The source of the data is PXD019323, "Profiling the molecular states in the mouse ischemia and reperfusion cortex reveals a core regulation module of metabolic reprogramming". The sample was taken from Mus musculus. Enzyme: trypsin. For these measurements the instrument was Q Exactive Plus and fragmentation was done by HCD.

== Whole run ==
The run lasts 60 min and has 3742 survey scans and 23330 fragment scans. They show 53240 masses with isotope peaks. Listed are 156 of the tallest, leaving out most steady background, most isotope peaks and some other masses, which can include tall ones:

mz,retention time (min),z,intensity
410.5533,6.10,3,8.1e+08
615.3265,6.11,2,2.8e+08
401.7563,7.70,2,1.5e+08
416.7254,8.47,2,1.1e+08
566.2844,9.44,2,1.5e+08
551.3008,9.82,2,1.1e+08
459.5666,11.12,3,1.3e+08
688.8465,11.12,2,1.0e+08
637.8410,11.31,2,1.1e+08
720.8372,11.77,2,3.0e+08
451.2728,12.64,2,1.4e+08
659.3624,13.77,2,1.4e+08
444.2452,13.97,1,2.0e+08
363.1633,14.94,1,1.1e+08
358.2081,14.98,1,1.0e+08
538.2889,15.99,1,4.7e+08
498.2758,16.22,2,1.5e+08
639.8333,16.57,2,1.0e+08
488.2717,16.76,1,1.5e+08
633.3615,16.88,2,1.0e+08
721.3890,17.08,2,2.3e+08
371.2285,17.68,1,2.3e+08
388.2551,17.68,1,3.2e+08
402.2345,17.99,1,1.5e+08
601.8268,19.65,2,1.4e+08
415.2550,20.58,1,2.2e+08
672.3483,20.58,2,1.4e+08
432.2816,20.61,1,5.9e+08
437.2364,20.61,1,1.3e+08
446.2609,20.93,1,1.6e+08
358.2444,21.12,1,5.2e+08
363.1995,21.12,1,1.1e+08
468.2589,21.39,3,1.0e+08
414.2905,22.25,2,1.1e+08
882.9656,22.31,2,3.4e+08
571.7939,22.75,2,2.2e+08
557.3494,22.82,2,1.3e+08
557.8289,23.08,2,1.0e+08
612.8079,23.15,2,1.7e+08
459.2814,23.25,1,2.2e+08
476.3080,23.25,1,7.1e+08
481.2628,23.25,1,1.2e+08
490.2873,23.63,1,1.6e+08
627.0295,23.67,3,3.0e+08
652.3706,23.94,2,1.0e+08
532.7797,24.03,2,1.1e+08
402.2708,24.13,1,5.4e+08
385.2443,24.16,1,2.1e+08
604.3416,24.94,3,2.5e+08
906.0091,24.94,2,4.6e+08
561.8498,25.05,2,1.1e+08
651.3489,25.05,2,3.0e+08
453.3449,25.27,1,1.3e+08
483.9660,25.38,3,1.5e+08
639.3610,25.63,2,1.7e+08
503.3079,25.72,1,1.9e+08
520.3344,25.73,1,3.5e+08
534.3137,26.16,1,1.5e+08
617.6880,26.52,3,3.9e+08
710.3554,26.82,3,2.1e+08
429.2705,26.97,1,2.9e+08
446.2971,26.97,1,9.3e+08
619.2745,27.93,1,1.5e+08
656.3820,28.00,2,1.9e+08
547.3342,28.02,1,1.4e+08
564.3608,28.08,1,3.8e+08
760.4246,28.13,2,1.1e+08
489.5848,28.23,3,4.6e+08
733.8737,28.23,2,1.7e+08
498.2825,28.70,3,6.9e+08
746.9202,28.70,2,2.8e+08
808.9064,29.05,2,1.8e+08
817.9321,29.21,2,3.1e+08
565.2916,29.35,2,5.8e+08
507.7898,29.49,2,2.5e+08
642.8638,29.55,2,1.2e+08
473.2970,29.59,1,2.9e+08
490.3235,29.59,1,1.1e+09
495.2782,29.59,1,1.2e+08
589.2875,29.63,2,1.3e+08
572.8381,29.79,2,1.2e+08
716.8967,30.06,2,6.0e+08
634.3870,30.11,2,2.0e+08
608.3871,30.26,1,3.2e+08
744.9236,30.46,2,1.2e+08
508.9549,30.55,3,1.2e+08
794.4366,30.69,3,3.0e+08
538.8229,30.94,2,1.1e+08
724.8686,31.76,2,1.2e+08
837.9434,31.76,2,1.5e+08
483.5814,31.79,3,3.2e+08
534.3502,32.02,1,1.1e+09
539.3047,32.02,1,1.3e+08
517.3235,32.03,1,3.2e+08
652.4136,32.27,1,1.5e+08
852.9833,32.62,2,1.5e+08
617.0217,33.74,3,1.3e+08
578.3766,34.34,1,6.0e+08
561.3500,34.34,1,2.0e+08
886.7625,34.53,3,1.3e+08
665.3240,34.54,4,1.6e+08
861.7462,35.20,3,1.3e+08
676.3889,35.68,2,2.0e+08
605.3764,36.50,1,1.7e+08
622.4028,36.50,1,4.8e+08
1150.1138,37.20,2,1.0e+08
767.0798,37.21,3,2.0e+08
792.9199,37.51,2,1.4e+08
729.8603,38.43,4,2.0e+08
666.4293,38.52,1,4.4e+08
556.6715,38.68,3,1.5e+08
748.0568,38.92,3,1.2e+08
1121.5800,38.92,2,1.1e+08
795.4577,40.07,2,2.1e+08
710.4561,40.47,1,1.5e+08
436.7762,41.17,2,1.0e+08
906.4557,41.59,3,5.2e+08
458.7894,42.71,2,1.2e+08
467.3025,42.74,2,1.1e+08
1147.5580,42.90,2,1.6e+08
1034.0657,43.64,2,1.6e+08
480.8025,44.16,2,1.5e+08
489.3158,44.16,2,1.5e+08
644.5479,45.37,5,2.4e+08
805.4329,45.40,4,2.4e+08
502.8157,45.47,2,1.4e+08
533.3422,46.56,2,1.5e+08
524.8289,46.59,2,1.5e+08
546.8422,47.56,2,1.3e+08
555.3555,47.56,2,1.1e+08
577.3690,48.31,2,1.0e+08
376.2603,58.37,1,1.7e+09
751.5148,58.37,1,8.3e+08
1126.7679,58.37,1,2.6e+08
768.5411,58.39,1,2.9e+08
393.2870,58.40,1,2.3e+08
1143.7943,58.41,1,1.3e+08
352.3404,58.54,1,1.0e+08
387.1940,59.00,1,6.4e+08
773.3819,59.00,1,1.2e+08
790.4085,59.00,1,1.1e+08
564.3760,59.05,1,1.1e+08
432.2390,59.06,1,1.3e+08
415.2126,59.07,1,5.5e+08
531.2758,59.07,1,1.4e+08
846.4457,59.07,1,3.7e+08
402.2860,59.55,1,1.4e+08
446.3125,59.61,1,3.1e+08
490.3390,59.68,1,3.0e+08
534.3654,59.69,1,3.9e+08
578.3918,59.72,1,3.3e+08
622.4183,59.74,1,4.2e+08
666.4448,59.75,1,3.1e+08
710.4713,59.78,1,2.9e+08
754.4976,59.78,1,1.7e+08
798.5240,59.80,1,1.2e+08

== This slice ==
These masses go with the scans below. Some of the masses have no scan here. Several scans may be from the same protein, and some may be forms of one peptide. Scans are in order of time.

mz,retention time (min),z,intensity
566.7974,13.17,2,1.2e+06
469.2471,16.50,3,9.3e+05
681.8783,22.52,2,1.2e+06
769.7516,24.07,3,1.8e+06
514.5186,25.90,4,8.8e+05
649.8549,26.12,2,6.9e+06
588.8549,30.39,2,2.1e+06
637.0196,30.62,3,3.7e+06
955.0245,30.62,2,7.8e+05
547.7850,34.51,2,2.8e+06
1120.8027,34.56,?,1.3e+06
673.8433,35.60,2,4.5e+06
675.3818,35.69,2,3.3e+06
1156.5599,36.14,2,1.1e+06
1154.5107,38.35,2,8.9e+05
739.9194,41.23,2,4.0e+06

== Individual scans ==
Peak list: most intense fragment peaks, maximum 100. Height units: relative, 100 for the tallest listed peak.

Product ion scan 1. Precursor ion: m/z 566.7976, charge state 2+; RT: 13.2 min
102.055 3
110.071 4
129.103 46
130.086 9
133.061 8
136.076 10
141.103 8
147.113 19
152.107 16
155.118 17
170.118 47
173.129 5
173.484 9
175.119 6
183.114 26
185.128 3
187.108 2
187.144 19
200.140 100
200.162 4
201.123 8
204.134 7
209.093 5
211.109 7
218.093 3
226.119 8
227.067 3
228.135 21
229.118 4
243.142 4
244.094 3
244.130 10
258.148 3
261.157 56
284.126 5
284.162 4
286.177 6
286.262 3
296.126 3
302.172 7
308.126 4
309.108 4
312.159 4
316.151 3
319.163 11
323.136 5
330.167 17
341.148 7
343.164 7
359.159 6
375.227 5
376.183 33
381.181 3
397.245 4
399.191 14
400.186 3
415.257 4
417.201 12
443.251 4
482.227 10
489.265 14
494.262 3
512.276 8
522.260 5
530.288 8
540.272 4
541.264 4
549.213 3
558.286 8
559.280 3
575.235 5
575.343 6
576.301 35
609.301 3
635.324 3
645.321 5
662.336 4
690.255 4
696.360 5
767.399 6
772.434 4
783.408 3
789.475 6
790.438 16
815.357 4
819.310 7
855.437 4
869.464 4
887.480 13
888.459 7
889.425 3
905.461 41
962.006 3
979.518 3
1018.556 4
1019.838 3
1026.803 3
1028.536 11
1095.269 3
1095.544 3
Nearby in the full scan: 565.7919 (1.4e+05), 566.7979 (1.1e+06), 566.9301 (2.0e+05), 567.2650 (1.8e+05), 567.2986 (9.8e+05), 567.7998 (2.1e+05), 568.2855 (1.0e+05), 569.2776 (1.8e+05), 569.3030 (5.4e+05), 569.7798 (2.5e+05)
Top candidate: NLDK(+86.04)SIDNK [90%]
Protein: Polyadenylate-binding protein 1 (Pabpc1, P29341)
Fragment assignments: 147.113 (y1), 261.157 (y2), 376.183 (y3), 489.265 (y4), 576.301 (y5), 790.438 (y6), 905.461 (y7), 1018.556 (y8), 228.135 (b2), 343.164 (b3), 129.103 (y1-H2O), 130.086 (y1-NH3), 244.130 (y2-NH3), 359.159 (y3-NH3), 559.280 (y5-NH3), 772.434 (y6-H2O), 211.109 (b2-NH3), 540.272 (b4-NH3), 200.140 (a2), 558.286 (p-NH3++), 173.129 (internal SI-CO), 183.114 (internal SI-H2O), 201.123 (internal SI), 229.118 (internal LD), 284.162 (internal K(+86.04)S-H2O), 302.172 (internal K(+86.04)S), 316.151 (internal SID), 330.167 (internal DK(+86.04)), 397.245 (internal K(+86.04)SI-H2O), 399.191 (internal DK(+86.04)S-H2O), 415.257 (internal K(+86.04)SI), 417.201 (internal DK(+86.04)S), 443.251 (internal LDK(+86.04)), 530.288 (internal LDK(+86.04)S)

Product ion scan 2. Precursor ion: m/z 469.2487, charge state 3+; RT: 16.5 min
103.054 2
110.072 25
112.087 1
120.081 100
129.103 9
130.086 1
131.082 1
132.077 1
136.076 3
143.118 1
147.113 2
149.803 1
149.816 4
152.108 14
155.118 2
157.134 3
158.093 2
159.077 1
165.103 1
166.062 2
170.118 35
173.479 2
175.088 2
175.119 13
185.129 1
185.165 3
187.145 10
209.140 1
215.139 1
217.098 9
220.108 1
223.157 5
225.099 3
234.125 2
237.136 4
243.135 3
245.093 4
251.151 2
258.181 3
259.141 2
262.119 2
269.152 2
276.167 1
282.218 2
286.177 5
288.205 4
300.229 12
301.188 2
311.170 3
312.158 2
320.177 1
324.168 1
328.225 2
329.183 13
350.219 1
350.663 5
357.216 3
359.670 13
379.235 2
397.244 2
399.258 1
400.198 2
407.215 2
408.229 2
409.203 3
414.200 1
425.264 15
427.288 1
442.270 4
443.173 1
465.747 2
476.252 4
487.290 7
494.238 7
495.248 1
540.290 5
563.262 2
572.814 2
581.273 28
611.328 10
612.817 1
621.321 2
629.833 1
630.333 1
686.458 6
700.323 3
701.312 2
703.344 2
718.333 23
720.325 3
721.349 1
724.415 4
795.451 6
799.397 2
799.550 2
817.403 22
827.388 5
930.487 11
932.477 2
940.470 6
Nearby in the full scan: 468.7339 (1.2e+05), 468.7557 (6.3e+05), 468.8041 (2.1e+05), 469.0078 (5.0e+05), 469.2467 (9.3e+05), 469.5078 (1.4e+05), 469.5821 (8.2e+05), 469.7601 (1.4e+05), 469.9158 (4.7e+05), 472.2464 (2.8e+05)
Top candidate: FNK(+86.04)IVHSSMTR [90%]
Protein: Serine/threonine-protein phosphatase PGAM5, mitochondrial (Pgam5, Q8BX10)
Fragment assignments: 175.119 (y1), 276.167 (y2), 494.238 (y4), 581.273 (y5), 718.333 (y6), 359.670 (y6++), 817.403 (y7), 409.203 (y7++), 930.487 (y8), 465.747 (y8++), 572.814 (y9++), 629.833 (y10++), 262.119 (b2), 476.252 (b3), 158.093 (y1-NH3), 259.141 (y2-NH3), 563.262 (y5-H2O), 700.323 (y6-H2O), 701.312 (y6-NH3), 350.663 (y6-H2O++), 799.397 (y7-H2O), 400.198 (y7-H2O++), 621.321 (y10-NH3++), 245.093 (b2-NH3), 234.125 (a2), 209.140 (internal VH-CO), 225.099 (internal HS), 237.136 (internal VH), 300.229 (internal K(+86.04)I-CO), 301.188 (internal NK(+86.04)-CO), 324.168 (internal VHS), 328.225 (internal K(+86.04)I), 329.183 (internal NK(+86.04)), 350.219 (internal IVH), 442.270 (internal NK(+86.04)I), 443.173 (internal HSSM), 110.072 (immonium H), 112.087 (immonium R-NH3), 120.081 (immonium F), 630.333 (y10++ isotope)

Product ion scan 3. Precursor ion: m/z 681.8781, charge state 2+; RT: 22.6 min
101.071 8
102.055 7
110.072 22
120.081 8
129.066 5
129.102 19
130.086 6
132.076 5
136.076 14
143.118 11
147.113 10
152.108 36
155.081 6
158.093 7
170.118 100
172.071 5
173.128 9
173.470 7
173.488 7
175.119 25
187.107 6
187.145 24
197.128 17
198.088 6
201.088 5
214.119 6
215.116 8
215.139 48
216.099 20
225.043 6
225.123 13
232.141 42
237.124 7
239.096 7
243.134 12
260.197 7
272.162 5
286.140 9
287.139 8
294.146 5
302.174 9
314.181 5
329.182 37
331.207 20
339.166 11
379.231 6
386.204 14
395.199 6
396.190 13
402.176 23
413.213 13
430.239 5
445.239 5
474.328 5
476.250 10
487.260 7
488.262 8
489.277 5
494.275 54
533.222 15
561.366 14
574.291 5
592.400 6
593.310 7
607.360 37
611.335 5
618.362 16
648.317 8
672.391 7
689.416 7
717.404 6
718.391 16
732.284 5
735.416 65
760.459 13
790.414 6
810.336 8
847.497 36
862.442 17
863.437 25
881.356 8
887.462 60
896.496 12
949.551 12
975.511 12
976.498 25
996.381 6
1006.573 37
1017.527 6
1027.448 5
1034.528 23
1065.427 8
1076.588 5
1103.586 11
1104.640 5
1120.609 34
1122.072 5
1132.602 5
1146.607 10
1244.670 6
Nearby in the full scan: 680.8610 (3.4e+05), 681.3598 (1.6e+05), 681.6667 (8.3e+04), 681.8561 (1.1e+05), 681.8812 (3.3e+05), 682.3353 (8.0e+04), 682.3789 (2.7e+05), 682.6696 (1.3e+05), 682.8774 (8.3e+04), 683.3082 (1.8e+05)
Top candidate: ELNGK(+86.04)QIYVGR [90%]
Protein: Polyadenylate-binding protein 1 (Pabpc1, P29341)
Fragment assignments: 175.119 (y1), 232.141 (y2), 331.207 (y3), 494.275 (y4), 607.360 (y5), 735.416 (y6), 949.551 (y7), 1006.573 (y8), 1120.609 (y9), 243.134 (b2), 158.093 (y1-NH3), 215.116 (y2-NH3), 314.181 (y3-NH3), 718.391 (y6-NH3), 1103.586 (y9-NH3), 225.123 (b2-H2O), 339.166 (b3-H2O), 396.190 (b4-H2O), 102.055 (a1), 215.139 (a2), 329.182 (a3), 386.204 (internal NGK(+86.04)), 101.071 (immonium Q), 136.076 (immonium Y)

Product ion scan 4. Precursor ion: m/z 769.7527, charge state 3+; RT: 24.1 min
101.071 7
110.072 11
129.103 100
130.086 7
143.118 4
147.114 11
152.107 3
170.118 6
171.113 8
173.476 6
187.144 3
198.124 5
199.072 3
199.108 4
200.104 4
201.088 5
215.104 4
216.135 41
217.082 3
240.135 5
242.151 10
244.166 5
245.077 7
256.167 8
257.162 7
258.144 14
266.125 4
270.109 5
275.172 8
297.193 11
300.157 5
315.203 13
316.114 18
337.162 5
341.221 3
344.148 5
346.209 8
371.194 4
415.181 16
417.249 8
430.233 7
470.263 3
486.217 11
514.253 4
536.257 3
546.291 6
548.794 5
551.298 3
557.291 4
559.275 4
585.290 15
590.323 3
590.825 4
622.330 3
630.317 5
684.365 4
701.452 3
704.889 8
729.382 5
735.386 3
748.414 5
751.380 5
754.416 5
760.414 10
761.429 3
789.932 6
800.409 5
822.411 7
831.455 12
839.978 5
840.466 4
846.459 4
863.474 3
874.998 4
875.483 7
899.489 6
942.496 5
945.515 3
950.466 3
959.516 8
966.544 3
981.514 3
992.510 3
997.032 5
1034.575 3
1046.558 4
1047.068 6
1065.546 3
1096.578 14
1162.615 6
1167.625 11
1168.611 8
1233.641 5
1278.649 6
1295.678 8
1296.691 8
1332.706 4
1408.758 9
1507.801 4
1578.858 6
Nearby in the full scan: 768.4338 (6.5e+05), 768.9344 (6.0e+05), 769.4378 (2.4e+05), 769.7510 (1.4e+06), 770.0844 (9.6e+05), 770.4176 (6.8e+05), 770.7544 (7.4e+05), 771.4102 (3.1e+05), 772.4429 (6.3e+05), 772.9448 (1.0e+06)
Top candidate: SKVDEAVAVLQAHQAK(+86.04)EAAQK [90%]
Protein: Polyadenylate-binding protein 1 (Pabpc1, P29341)
Fragment assignments: 147.114 (y1), 275.172 (y2), 346.209 (y3), 417.249 (y4), 546.291 (y5), 760.414 (y6), 831.455 (y7), 959.516 (y8), 1096.578 (y9), 548.794 (y9++), 1167.625 (y10), 1295.678 (y11), 1408.758 (y12), 704.889 (y12++), 1507.801 (y13), 754.416 (y13++), 1578.858 (y14), 789.932 (y14++), 874.998 (y16++), 997.032 (y18++), 1046.558 (y19++), 216.135 (b2), 315.203 (b3), 430.233 (b4), 559.275 (b5), 630.317 (b6), 729.382 (b7), 800.409 (b8), 899.489 (b9), 981.514 (b18++), 129.103 (y1-H2O), 130.086 (y1-NH3), 257.162 (y2-H2O), 258.144 (y2-NH3), 942.496 (y8-NH3), 1278.649 (y11-NH3), 198.124 (b2-H2O), 199.108 (b2-NH3), 297.193 (b3-H2O), 143.118 (internal AV-CO), 171.113 (internal AV), 200.104 (internal QA), 201.088 (internal EA), 215.104 (internal VD), 217.082 (internal DE-CO), 242.151 (internal LQ), 245.077 (internal DE), 266.125 (internal HQ), 300.157 (internal EAV), 316.114 (internal DEA), 337.162 (internal QAH), 341.221 (internal VLQ), 344.148 (internal VDE), 371.194 (internal EAVA), 415.181 (internal VDEA), 551.298 (internal HQAK(+86.04)), 101.071 (immonium Q), 110.072 (immonium H), 1047.068 (y19++ isotope), 1296.691 (y11 isotope)

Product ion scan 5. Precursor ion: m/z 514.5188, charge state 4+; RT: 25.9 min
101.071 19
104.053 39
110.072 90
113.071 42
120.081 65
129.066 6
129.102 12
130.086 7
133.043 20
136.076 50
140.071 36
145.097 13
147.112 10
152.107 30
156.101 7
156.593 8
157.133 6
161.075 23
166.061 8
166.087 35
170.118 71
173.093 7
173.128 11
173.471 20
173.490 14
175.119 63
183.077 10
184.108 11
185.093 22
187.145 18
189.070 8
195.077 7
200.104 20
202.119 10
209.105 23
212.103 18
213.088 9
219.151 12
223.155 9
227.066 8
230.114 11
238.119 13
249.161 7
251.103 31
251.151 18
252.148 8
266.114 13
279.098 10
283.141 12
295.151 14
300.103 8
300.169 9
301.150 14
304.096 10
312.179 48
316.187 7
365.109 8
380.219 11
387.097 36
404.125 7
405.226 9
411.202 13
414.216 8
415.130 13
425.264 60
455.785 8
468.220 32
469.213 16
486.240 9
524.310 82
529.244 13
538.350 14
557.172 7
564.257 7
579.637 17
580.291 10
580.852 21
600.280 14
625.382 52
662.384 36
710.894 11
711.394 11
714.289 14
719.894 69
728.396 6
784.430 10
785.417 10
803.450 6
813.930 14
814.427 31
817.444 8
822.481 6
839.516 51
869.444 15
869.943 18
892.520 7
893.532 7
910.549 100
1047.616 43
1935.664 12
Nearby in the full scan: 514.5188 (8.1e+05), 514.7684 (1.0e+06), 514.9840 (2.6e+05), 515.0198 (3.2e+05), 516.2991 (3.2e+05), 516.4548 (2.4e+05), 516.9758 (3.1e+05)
Top candidate: QTAQGMDYLHAK(+86.04)SIIHR [90%]
Protein: Serine/threonine-protein kinase B-raf (Braf, P28028)
Fragment assignments: 175.119 (y1), 312.179 (y2), 156.593 (y2++), 425.264 (y3), 538.350 (y4), 625.382 (y5), 839.516 (y6), 910.549 (y7), 455.785 (y7++), 1047.616 (y8), 524.310 (y8++), 580.852 (y9++), 662.384 (y10++), 719.894 (y11++), 785.417 (y12++), 813.930 (y13++), 230.114 (b2), 301.150 (b3), 486.240 (b5), 295.151 (y2-NH3), 822.481 (y6-NH3), 893.532 (y7-NH3), 710.894 (y11-H2O++), 711.394 (y11-NH3++), 869.444 (y14-NH3++), 212.103 (b2-H2O), 213.088 (b2-NH3), 283.141 (b3-H2O), 411.202 (b4-H2O), 468.220 (b5-H2O), 469.213 (b5-NH3), 714.289 (b7-H2O), 564.257 (b10-H2O++), 101.071 (a1), 202.119 (a2), 145.097 (internal TA-CO), 161.075 (internal GM-CO), 173.093 (internal TA), 189.070 (internal GM), 200.104 (internal AQ), 209.105 (internal HA), 223.155 (internal LH-CO), 251.103 (internal DY-CO), 251.151 (internal LH), 279.098 (internal DY), 304.096 (internal GMD), 414.216 (internal YLH), 529.244 (internal DYLH), 104.053 (immonium M), 110.072 (immonium H), 136.076 (immonium Y), 869.943 (y14-NH3++ isotope)

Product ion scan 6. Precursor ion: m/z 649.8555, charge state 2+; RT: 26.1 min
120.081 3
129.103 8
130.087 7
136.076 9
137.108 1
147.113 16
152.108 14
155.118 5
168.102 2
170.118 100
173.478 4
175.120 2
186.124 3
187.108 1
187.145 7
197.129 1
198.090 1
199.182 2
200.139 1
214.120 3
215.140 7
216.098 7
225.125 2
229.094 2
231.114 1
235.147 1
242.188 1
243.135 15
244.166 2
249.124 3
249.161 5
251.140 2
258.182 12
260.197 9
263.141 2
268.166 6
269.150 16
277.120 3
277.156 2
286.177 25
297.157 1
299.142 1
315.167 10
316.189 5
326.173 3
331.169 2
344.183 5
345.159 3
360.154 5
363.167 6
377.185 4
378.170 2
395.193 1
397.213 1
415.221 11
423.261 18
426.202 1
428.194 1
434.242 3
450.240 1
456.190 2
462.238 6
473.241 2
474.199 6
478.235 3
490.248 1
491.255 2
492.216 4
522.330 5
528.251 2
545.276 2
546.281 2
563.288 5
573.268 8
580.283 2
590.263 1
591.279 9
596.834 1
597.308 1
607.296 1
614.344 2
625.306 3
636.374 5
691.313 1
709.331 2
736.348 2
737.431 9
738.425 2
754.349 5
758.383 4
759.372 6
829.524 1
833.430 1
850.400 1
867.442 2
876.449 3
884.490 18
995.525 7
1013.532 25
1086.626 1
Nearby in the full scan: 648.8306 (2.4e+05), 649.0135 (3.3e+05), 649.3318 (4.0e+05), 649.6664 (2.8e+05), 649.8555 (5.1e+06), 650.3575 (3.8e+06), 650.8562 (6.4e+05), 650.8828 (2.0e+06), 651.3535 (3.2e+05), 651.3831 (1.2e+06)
Top candidate: AK(+86.04)EFTNVYIK [90%]
Protein: Polyadenylate-binding protein 1 (Pabpc1, P29341)
Fragment assignments: 147.113 (y1), 260.197 (y2), 423.261 (y3), 522.330 (y4), 636.374 (y5), 884.490 (y7), 1013.532 (y8), 286.177 (b2), 415.221 (b3), 876.449 (b7), 129.103 (y1-H2O), 130.087 (y1-NH3), 242.188 (y2-H2O), 995.525 (y8-H2O), 268.166 (b2-H2O), 269.150 (b2-NH3), 397.213 (b3-H2O), 759.372 (b6-H2O), 258.182 (a2), 297.157 (internal TNV-H2O), 315.167 (internal TNV), 345.159 (internal FTN-H2O), 360.154 (internal EFT-H2O), 363.167 (internal FTN), 377.185 (internal NVY), 378.170 (internal EFT), 462.238 (internal FTNV), 473.241 (internal K(+86.04)EF-H2O), 491.255 (internal K(+86.04)EF), 120.081 (immonium F), 136.076 (immonium Y)

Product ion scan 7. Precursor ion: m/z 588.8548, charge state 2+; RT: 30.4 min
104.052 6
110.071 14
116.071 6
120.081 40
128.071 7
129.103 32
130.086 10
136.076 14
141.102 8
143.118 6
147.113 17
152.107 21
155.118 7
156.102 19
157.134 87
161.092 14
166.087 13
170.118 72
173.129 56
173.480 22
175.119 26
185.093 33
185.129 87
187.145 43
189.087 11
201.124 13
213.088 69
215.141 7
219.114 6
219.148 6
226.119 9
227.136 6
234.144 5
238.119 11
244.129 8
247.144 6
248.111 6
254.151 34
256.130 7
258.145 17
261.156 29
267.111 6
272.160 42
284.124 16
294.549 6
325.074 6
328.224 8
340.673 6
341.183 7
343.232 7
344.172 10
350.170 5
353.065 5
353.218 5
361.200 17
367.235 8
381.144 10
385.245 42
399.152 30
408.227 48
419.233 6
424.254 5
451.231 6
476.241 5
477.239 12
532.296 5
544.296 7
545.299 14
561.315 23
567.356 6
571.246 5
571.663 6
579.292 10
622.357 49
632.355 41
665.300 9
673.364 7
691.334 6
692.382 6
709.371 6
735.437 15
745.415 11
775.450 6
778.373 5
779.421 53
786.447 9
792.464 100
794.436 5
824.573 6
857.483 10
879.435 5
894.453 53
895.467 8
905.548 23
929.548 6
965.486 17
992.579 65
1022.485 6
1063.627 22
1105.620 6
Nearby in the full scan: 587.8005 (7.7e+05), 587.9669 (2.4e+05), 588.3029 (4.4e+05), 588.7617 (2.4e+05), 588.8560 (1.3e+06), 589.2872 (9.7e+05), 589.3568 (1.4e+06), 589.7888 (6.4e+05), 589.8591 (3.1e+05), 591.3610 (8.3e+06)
Top candidate: LASLGLK(+86.04)FNK [90%]
Protein: Serine/threonine-protein phosphatase PGAM5, mitochondrial (Pgam5, Q8BX10)
Fragment assignments: 147.113 (y1), 261.156 (y2), 408.227 (y3), 622.357 (y4), 735.437 (y5), 792.464 (y6), 905.548 (y7), 992.579 (y8), 1063.627 (y9), 185.129 (b2), 272.160 (b3), 385.245 (b4), 129.103 (y1-H2O), 130.086 (y1-NH3), 244.129 (y2-NH3), 254.151 (b3-H2O), 367.235 (b4-H2O), 424.254 (b5-H2O), 157.134 (a2), 258.145 (internal SLG), 120.081 (immonium F)

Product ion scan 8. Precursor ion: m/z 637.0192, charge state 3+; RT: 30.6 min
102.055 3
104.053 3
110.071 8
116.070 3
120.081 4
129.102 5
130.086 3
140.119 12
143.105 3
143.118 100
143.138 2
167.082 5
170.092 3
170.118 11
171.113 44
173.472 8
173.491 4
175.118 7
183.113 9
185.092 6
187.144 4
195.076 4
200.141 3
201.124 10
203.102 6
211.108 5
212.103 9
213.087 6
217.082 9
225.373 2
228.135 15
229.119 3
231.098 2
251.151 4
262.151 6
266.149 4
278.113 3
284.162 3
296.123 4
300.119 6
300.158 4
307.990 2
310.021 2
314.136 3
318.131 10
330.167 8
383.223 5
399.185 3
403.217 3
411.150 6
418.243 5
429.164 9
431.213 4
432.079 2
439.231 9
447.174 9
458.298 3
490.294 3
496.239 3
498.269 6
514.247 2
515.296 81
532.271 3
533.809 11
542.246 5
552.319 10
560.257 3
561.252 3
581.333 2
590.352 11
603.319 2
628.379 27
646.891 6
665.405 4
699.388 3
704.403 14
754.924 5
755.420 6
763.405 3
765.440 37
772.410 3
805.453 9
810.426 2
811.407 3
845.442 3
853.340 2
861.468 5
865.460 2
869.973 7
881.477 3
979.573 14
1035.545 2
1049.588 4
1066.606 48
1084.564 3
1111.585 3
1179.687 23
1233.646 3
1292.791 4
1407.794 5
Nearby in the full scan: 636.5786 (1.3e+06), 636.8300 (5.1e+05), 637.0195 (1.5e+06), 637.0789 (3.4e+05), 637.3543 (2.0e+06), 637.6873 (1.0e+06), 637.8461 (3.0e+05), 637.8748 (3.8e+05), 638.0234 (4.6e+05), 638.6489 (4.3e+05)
Top candidate: AVETTDIISK(+86.04)HLPGVSR [90%]
Protein: Serine/threonine-protein phosphatase PGAM5, mitochondrial (Pgam5, Q8BX10)
Fragment assignments: 175.118 (y1), 262.151 (y2), 418.243 (y4), 515.296 (y5), 628.379 (y6), 765.440 (y7), 383.223 (y7++), 979.573 (y8), 490.294 (y8++), 1066.606 (y9), 533.809 (y9++), 1179.687 (y10), 590.352 (y10++), 1292.791 (y11), 646.891 (y11++), 1407.794 (y12), 704.403 (y12++), 754.924 (y13++), 805.453 (y14++), 869.973 (y15++), 171.113 (b2), 300.158 (b3), 498.269 (y5-NH3), 1049.588 (y9-NH3), 861.468 (y15-NH3++), 143.118 (a2), 183.113 (internal IS-H2O), 185.092 (internal TT-H2O), 201.124 (internal IS), 203.102 (internal TT), 211.108 (internal VE-H2O), 213.087 (internal ET-H2O), 217.082 (internal TD), 229.119 (internal VE), 231.098 (internal ET), 251.151 (internal HL), 300.119 (internal TTD-H2O), 318.131 (internal TTD), 330.167 (internal VET), 431.213 (internal VETT), 439.231 (internal SK(+86.04)H), 447.174 (internal ETTD), 552.319 (internal ISK(+86.04)H), 102.055 (immonium E), 110.071 (immonium H), 755.420 (y13++ isotope)

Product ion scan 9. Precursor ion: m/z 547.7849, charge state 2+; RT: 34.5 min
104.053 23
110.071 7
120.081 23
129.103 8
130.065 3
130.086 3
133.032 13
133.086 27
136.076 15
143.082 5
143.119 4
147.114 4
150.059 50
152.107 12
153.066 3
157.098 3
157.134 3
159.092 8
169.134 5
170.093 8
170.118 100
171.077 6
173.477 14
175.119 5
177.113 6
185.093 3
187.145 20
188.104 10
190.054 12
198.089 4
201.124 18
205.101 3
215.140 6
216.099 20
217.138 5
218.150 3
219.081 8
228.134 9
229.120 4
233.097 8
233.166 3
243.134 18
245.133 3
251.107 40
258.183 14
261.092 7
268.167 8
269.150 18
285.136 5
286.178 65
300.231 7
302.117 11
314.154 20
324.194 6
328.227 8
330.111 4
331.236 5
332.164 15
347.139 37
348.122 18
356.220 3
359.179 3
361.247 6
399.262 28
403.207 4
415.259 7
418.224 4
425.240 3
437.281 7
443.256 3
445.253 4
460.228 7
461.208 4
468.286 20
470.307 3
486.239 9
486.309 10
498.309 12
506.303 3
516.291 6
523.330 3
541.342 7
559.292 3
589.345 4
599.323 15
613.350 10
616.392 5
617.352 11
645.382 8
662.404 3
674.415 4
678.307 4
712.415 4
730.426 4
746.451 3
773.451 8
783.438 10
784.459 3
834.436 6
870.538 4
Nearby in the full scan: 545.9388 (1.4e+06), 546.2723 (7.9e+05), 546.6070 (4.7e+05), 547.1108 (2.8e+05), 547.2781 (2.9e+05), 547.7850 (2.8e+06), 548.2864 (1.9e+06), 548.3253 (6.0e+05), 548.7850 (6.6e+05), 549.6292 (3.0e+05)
Top candidate: LM(+15.99)AEC(+57.02)LK(+86.04)K [40%]
Protein: Serine/threonine-protein kinase B-raf (Braf, P28028), if the peptide is right
Fragment assignments: 147.114 (y1), 361.247 (y2), 834.436 (y6), 332.164 (b3), 461.208 (b4), 129.103 (y1-H2O), 130.086 (y1-NH3), 268.167 (b3-CH4SO), 314.154 (b3-H2O), 104.053 (immonium M)

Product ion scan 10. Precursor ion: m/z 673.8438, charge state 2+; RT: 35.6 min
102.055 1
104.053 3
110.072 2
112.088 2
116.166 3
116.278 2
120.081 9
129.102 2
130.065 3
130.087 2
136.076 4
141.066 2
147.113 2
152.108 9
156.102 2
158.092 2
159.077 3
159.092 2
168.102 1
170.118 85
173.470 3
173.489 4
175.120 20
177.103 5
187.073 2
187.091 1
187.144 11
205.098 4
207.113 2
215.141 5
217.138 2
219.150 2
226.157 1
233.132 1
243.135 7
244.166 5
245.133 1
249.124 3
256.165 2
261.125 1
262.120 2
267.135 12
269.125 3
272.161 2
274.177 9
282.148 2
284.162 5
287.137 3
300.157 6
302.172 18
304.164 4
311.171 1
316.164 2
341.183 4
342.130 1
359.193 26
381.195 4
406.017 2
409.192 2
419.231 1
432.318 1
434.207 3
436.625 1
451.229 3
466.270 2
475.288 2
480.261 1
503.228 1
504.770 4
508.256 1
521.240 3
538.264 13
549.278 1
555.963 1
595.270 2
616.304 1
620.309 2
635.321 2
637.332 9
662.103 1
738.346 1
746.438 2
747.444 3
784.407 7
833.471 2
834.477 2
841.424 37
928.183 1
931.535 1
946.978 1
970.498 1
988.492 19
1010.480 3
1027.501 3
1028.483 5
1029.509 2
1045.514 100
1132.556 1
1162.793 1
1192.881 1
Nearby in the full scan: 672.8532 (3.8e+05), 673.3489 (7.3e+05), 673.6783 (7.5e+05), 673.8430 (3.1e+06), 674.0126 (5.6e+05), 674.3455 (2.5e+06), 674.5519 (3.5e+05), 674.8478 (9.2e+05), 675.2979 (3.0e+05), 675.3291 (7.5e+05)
Top candidate: SK(+86.04)GFGFVSFER [90%]
Protein: Polyadenylate-binding protein 1 (Pabpc1, P29341)
Fragment assignments: 175.120 (y1), 304.164 (y2), 451.229 (y3), 538.264 (y4), 637.332 (y5), 784.407 (y6), 841.424 (y7), 988.492 (y8), 1045.514 (y9), 302.172 (b2), 359.193 (b3), 282.148 (b5++), 158.092 (y1-NH3), 287.137 (y2-NH3), 434.207 (y3-NH3), 521.240 (y4-NH3), 620.309 (y5-NH3), 1027.501 (y9-H2O), 1028.483 (y9-NH3), 284.162 (b2-H2O), 341.183 (b3-H2O), 274.177 (a2), 177.103 (internal GF-CO), 205.098 (internal GF), 244.166 (internal K(+86.04)G-CO), 262.120 (internal GFG), 272.161 (internal K(+86.04)G), 409.192 (internal GFGF), 419.231 (internal K(+86.04)GF), 102.055 (immonium E), 112.088 (immonium R-NH3), 120.081 (immonium F)

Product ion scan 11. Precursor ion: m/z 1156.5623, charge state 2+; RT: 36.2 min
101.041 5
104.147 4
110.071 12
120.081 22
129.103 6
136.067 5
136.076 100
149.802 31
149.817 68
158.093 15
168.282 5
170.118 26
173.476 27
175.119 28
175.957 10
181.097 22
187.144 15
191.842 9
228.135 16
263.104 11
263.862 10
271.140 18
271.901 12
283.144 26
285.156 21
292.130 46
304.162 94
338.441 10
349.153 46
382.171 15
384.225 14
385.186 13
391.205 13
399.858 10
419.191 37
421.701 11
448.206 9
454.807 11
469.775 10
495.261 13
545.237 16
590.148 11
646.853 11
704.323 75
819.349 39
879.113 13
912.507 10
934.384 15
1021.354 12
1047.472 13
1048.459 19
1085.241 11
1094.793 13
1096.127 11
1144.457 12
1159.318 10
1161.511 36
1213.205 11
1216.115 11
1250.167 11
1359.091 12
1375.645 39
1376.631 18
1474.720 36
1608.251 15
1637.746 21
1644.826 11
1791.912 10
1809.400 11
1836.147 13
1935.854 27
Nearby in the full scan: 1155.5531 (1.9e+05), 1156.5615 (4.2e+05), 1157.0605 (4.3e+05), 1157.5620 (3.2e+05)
Top candidate: YQGVNLYVK(+86.04)NLDDGIDDER [90%]
Protein: Polyadenylate-binding protein 1 (Pabpc1, P29341)
Fragment assignments: 175.119 (y1), 304.162 (y2), 419.191 (y3), 704.323 (y6), 819.349 (y7), 934.384 (y8), 1047.472 (y9), 1161.511 (y10), 1375.645 (y11), 1474.720 (y12), 1637.746 (y13), 292.130 (b2), 349.153 (b3), 158.093 (y1-NH3), 545.237 (b5-NH3), 228.135 (internal NL), 271.140 (internal GVN), 285.156 (internal QGV), 384.225 (internal GVNL), 136.076 (immonium Y)

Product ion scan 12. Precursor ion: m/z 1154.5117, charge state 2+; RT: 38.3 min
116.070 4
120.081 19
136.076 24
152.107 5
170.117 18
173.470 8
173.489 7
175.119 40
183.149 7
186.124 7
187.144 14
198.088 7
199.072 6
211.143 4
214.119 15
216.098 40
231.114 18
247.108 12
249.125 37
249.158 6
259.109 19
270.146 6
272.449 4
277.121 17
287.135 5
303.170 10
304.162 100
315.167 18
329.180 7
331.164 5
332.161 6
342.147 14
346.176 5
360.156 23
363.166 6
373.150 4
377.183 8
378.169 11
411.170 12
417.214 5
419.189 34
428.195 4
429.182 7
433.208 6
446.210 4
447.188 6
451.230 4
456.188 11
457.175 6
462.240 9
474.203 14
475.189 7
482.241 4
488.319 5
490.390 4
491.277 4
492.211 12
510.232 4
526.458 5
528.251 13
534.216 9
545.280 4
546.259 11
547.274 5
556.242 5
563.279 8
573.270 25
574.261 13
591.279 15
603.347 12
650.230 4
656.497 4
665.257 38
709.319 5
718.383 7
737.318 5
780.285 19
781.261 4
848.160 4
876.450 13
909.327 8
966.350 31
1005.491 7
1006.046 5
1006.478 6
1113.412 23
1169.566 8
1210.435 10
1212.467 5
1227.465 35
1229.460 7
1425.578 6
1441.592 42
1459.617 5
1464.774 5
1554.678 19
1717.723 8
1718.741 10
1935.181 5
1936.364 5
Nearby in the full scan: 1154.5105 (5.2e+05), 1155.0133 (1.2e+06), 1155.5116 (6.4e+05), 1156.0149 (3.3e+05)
Top candidate: EFTNVYIK(+86.04)NFGEDMDDER [90%]
Protein: Polyadenylate-binding protein 1 (Pabpc1, P29341)
Fragment assignments: 175.119 (y1), 304.162 (y2), 419.189 (y3), 534.216 (y4), 665.257 (y5), 780.285 (y6), 909.327 (y7), 966.350 (y8), 1113.412 (y9), 1227.465 (y10), 1441.592 (y11), 1554.678 (y12), 277.121 (b2), 378.169 (b3), 492.211 (b4), 591.279 (b5), 287.135 (y2-NH3), 1210.435 (y10-NH3), 259.109 (b2-H2O), 360.156 (b3-H2O), 474.203 (b4-H2O), 573.270 (b5-H2O), 737.318 (b6-NH3), 249.125 (a2), 186.124 (internal NV-CO), 198.088 (internal TN-H2O), 214.119 (internal NV), 216.098 (internal TN), 315.167 (internal TNV), 329.180 (internal K(+86.04)N), 363.166 (internal FTN), 377.183 (internal NVY), 120.081 (immonium F), 136.076 (immonium Y)

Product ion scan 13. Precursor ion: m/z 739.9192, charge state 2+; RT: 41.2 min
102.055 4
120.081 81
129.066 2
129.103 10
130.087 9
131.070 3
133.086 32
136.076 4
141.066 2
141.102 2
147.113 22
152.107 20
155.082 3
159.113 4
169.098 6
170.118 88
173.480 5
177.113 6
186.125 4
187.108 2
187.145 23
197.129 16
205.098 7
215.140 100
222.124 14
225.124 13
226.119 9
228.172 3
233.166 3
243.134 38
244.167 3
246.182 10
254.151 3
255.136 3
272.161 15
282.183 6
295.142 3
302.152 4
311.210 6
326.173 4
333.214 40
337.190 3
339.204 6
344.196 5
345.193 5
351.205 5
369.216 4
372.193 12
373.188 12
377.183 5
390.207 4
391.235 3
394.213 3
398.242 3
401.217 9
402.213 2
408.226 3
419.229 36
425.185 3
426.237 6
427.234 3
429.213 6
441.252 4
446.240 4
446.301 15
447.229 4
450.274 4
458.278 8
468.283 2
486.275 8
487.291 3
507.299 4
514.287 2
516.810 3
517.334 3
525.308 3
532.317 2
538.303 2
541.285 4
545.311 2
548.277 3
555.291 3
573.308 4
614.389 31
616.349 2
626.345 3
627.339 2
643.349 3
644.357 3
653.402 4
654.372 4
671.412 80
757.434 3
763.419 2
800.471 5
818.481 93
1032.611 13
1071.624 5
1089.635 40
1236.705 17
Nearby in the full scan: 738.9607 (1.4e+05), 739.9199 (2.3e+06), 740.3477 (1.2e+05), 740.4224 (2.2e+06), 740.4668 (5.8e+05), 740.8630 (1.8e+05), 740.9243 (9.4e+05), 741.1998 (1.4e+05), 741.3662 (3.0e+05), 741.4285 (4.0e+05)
Top candidate: ELFGK(+86.04)FGPALSVK [90%]
Protein: Polyadenylate-binding protein 1 (Pabpc1, P29341)
Fragment assignments: 147.113 (y1), 246.182 (y2), 333.214 (y3), 446.301 (y4), 517.334 (y5), 614.389 (y6), 671.412 (y7), 818.481 (y8), 1032.611 (y9), 516.810 (y9++), 1089.635 (y10), 1236.705 (y11), 243.134 (b2), 390.207 (b3), 447.229 (b4), 129.103 (y1-H2O), 130.087 (y1-NH3), 228.172 (y2-H2O), 653.402 (y7-H2O), 800.471 (y8-H2O), 1071.624 (y10-H2O), 225.124 (b2-H2O), 372.193 (b3-H2O), 429.213 (b4-H2O), 643.349 (b5-H2O), 102.055 (a1), 215.140 (a2), 419.229 (a4), 141.102 (internal PA-CO), 155.082 (internal GP), 159.113 (internal SV-CO), 169.098 (internal PA), 187.108 (internal SV), 205.098 (internal FG), 226.119 (internal GPA), 244.167 (internal GK(+86.04)-CO), 272.161 (internal GK(+86.04)), 282.183 (internal PAL), 302.152 (internal FGP), 339.204 (internal GPAL), 369.216 (internal PALS), 373.188 (internal FGPA), 468.283 (internal PALSV), 532.317 (internal LFGK(+86.04)), 120.081 (immonium F)

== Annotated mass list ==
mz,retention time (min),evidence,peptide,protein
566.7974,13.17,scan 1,NLDK(+86.04)SIDNK,Pabpc1
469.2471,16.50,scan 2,FNK(+86.04)IVHSSMTR,Pgam5
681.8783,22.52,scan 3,ELNGK(+86.04)QIYVGR,Pabpc1
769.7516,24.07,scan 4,SKVDEAVAVLQAHQAK(+86.04)EAAQK,Pabpc1
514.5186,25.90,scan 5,QTAQGMDYLHAK(+86.04)SIIHR,Braf
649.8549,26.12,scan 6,AK(+86.04)EFTNVYIK,Pabpc1
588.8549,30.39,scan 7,LASLGLK(+86.04)FNK,Pgam5
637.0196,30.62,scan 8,AVETTDIISK(+86.04)HLPGVSR,Pgam5
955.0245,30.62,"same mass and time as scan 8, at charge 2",AVETTDIISK(+86.04)HLPGVSR,Pgam5
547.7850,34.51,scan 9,LM(+15.99)AEC(+57.02)LK(+86.04)K (only a guess),"Braf, if the peptide is right"
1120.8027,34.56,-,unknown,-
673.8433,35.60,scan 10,SK(+86.04)GFGFVSFER,Pabpc1
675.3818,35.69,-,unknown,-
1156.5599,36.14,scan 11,YQGVNLYVK(+86.04)NLDDGIDDER,Pabpc1
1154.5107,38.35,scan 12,EFTNVYIK(+86.04)NFGEDMDDER,Pabpc1
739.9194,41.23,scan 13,ELFGK(+86.04)FGPALSVK,Pabpc1

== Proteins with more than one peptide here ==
- Scans 1, 3, 4, 6, 10, 11, 12 and 13: 8 peptides of Polyadenylate-binding protein 1 (Pabpc1, P29341). These scans cover residues 105-113, 187-206, 209-221, 230-240, 255-265, 291-309 and 605-625 of its 636 residues.
- Scans 2, 7 and 8: 3 peptides of Serine/threonine-protein phosphatase PGAM5, mitochondrial (Pgam5, Q8BX10). These scans cover residues 134-168 of its 288 residues.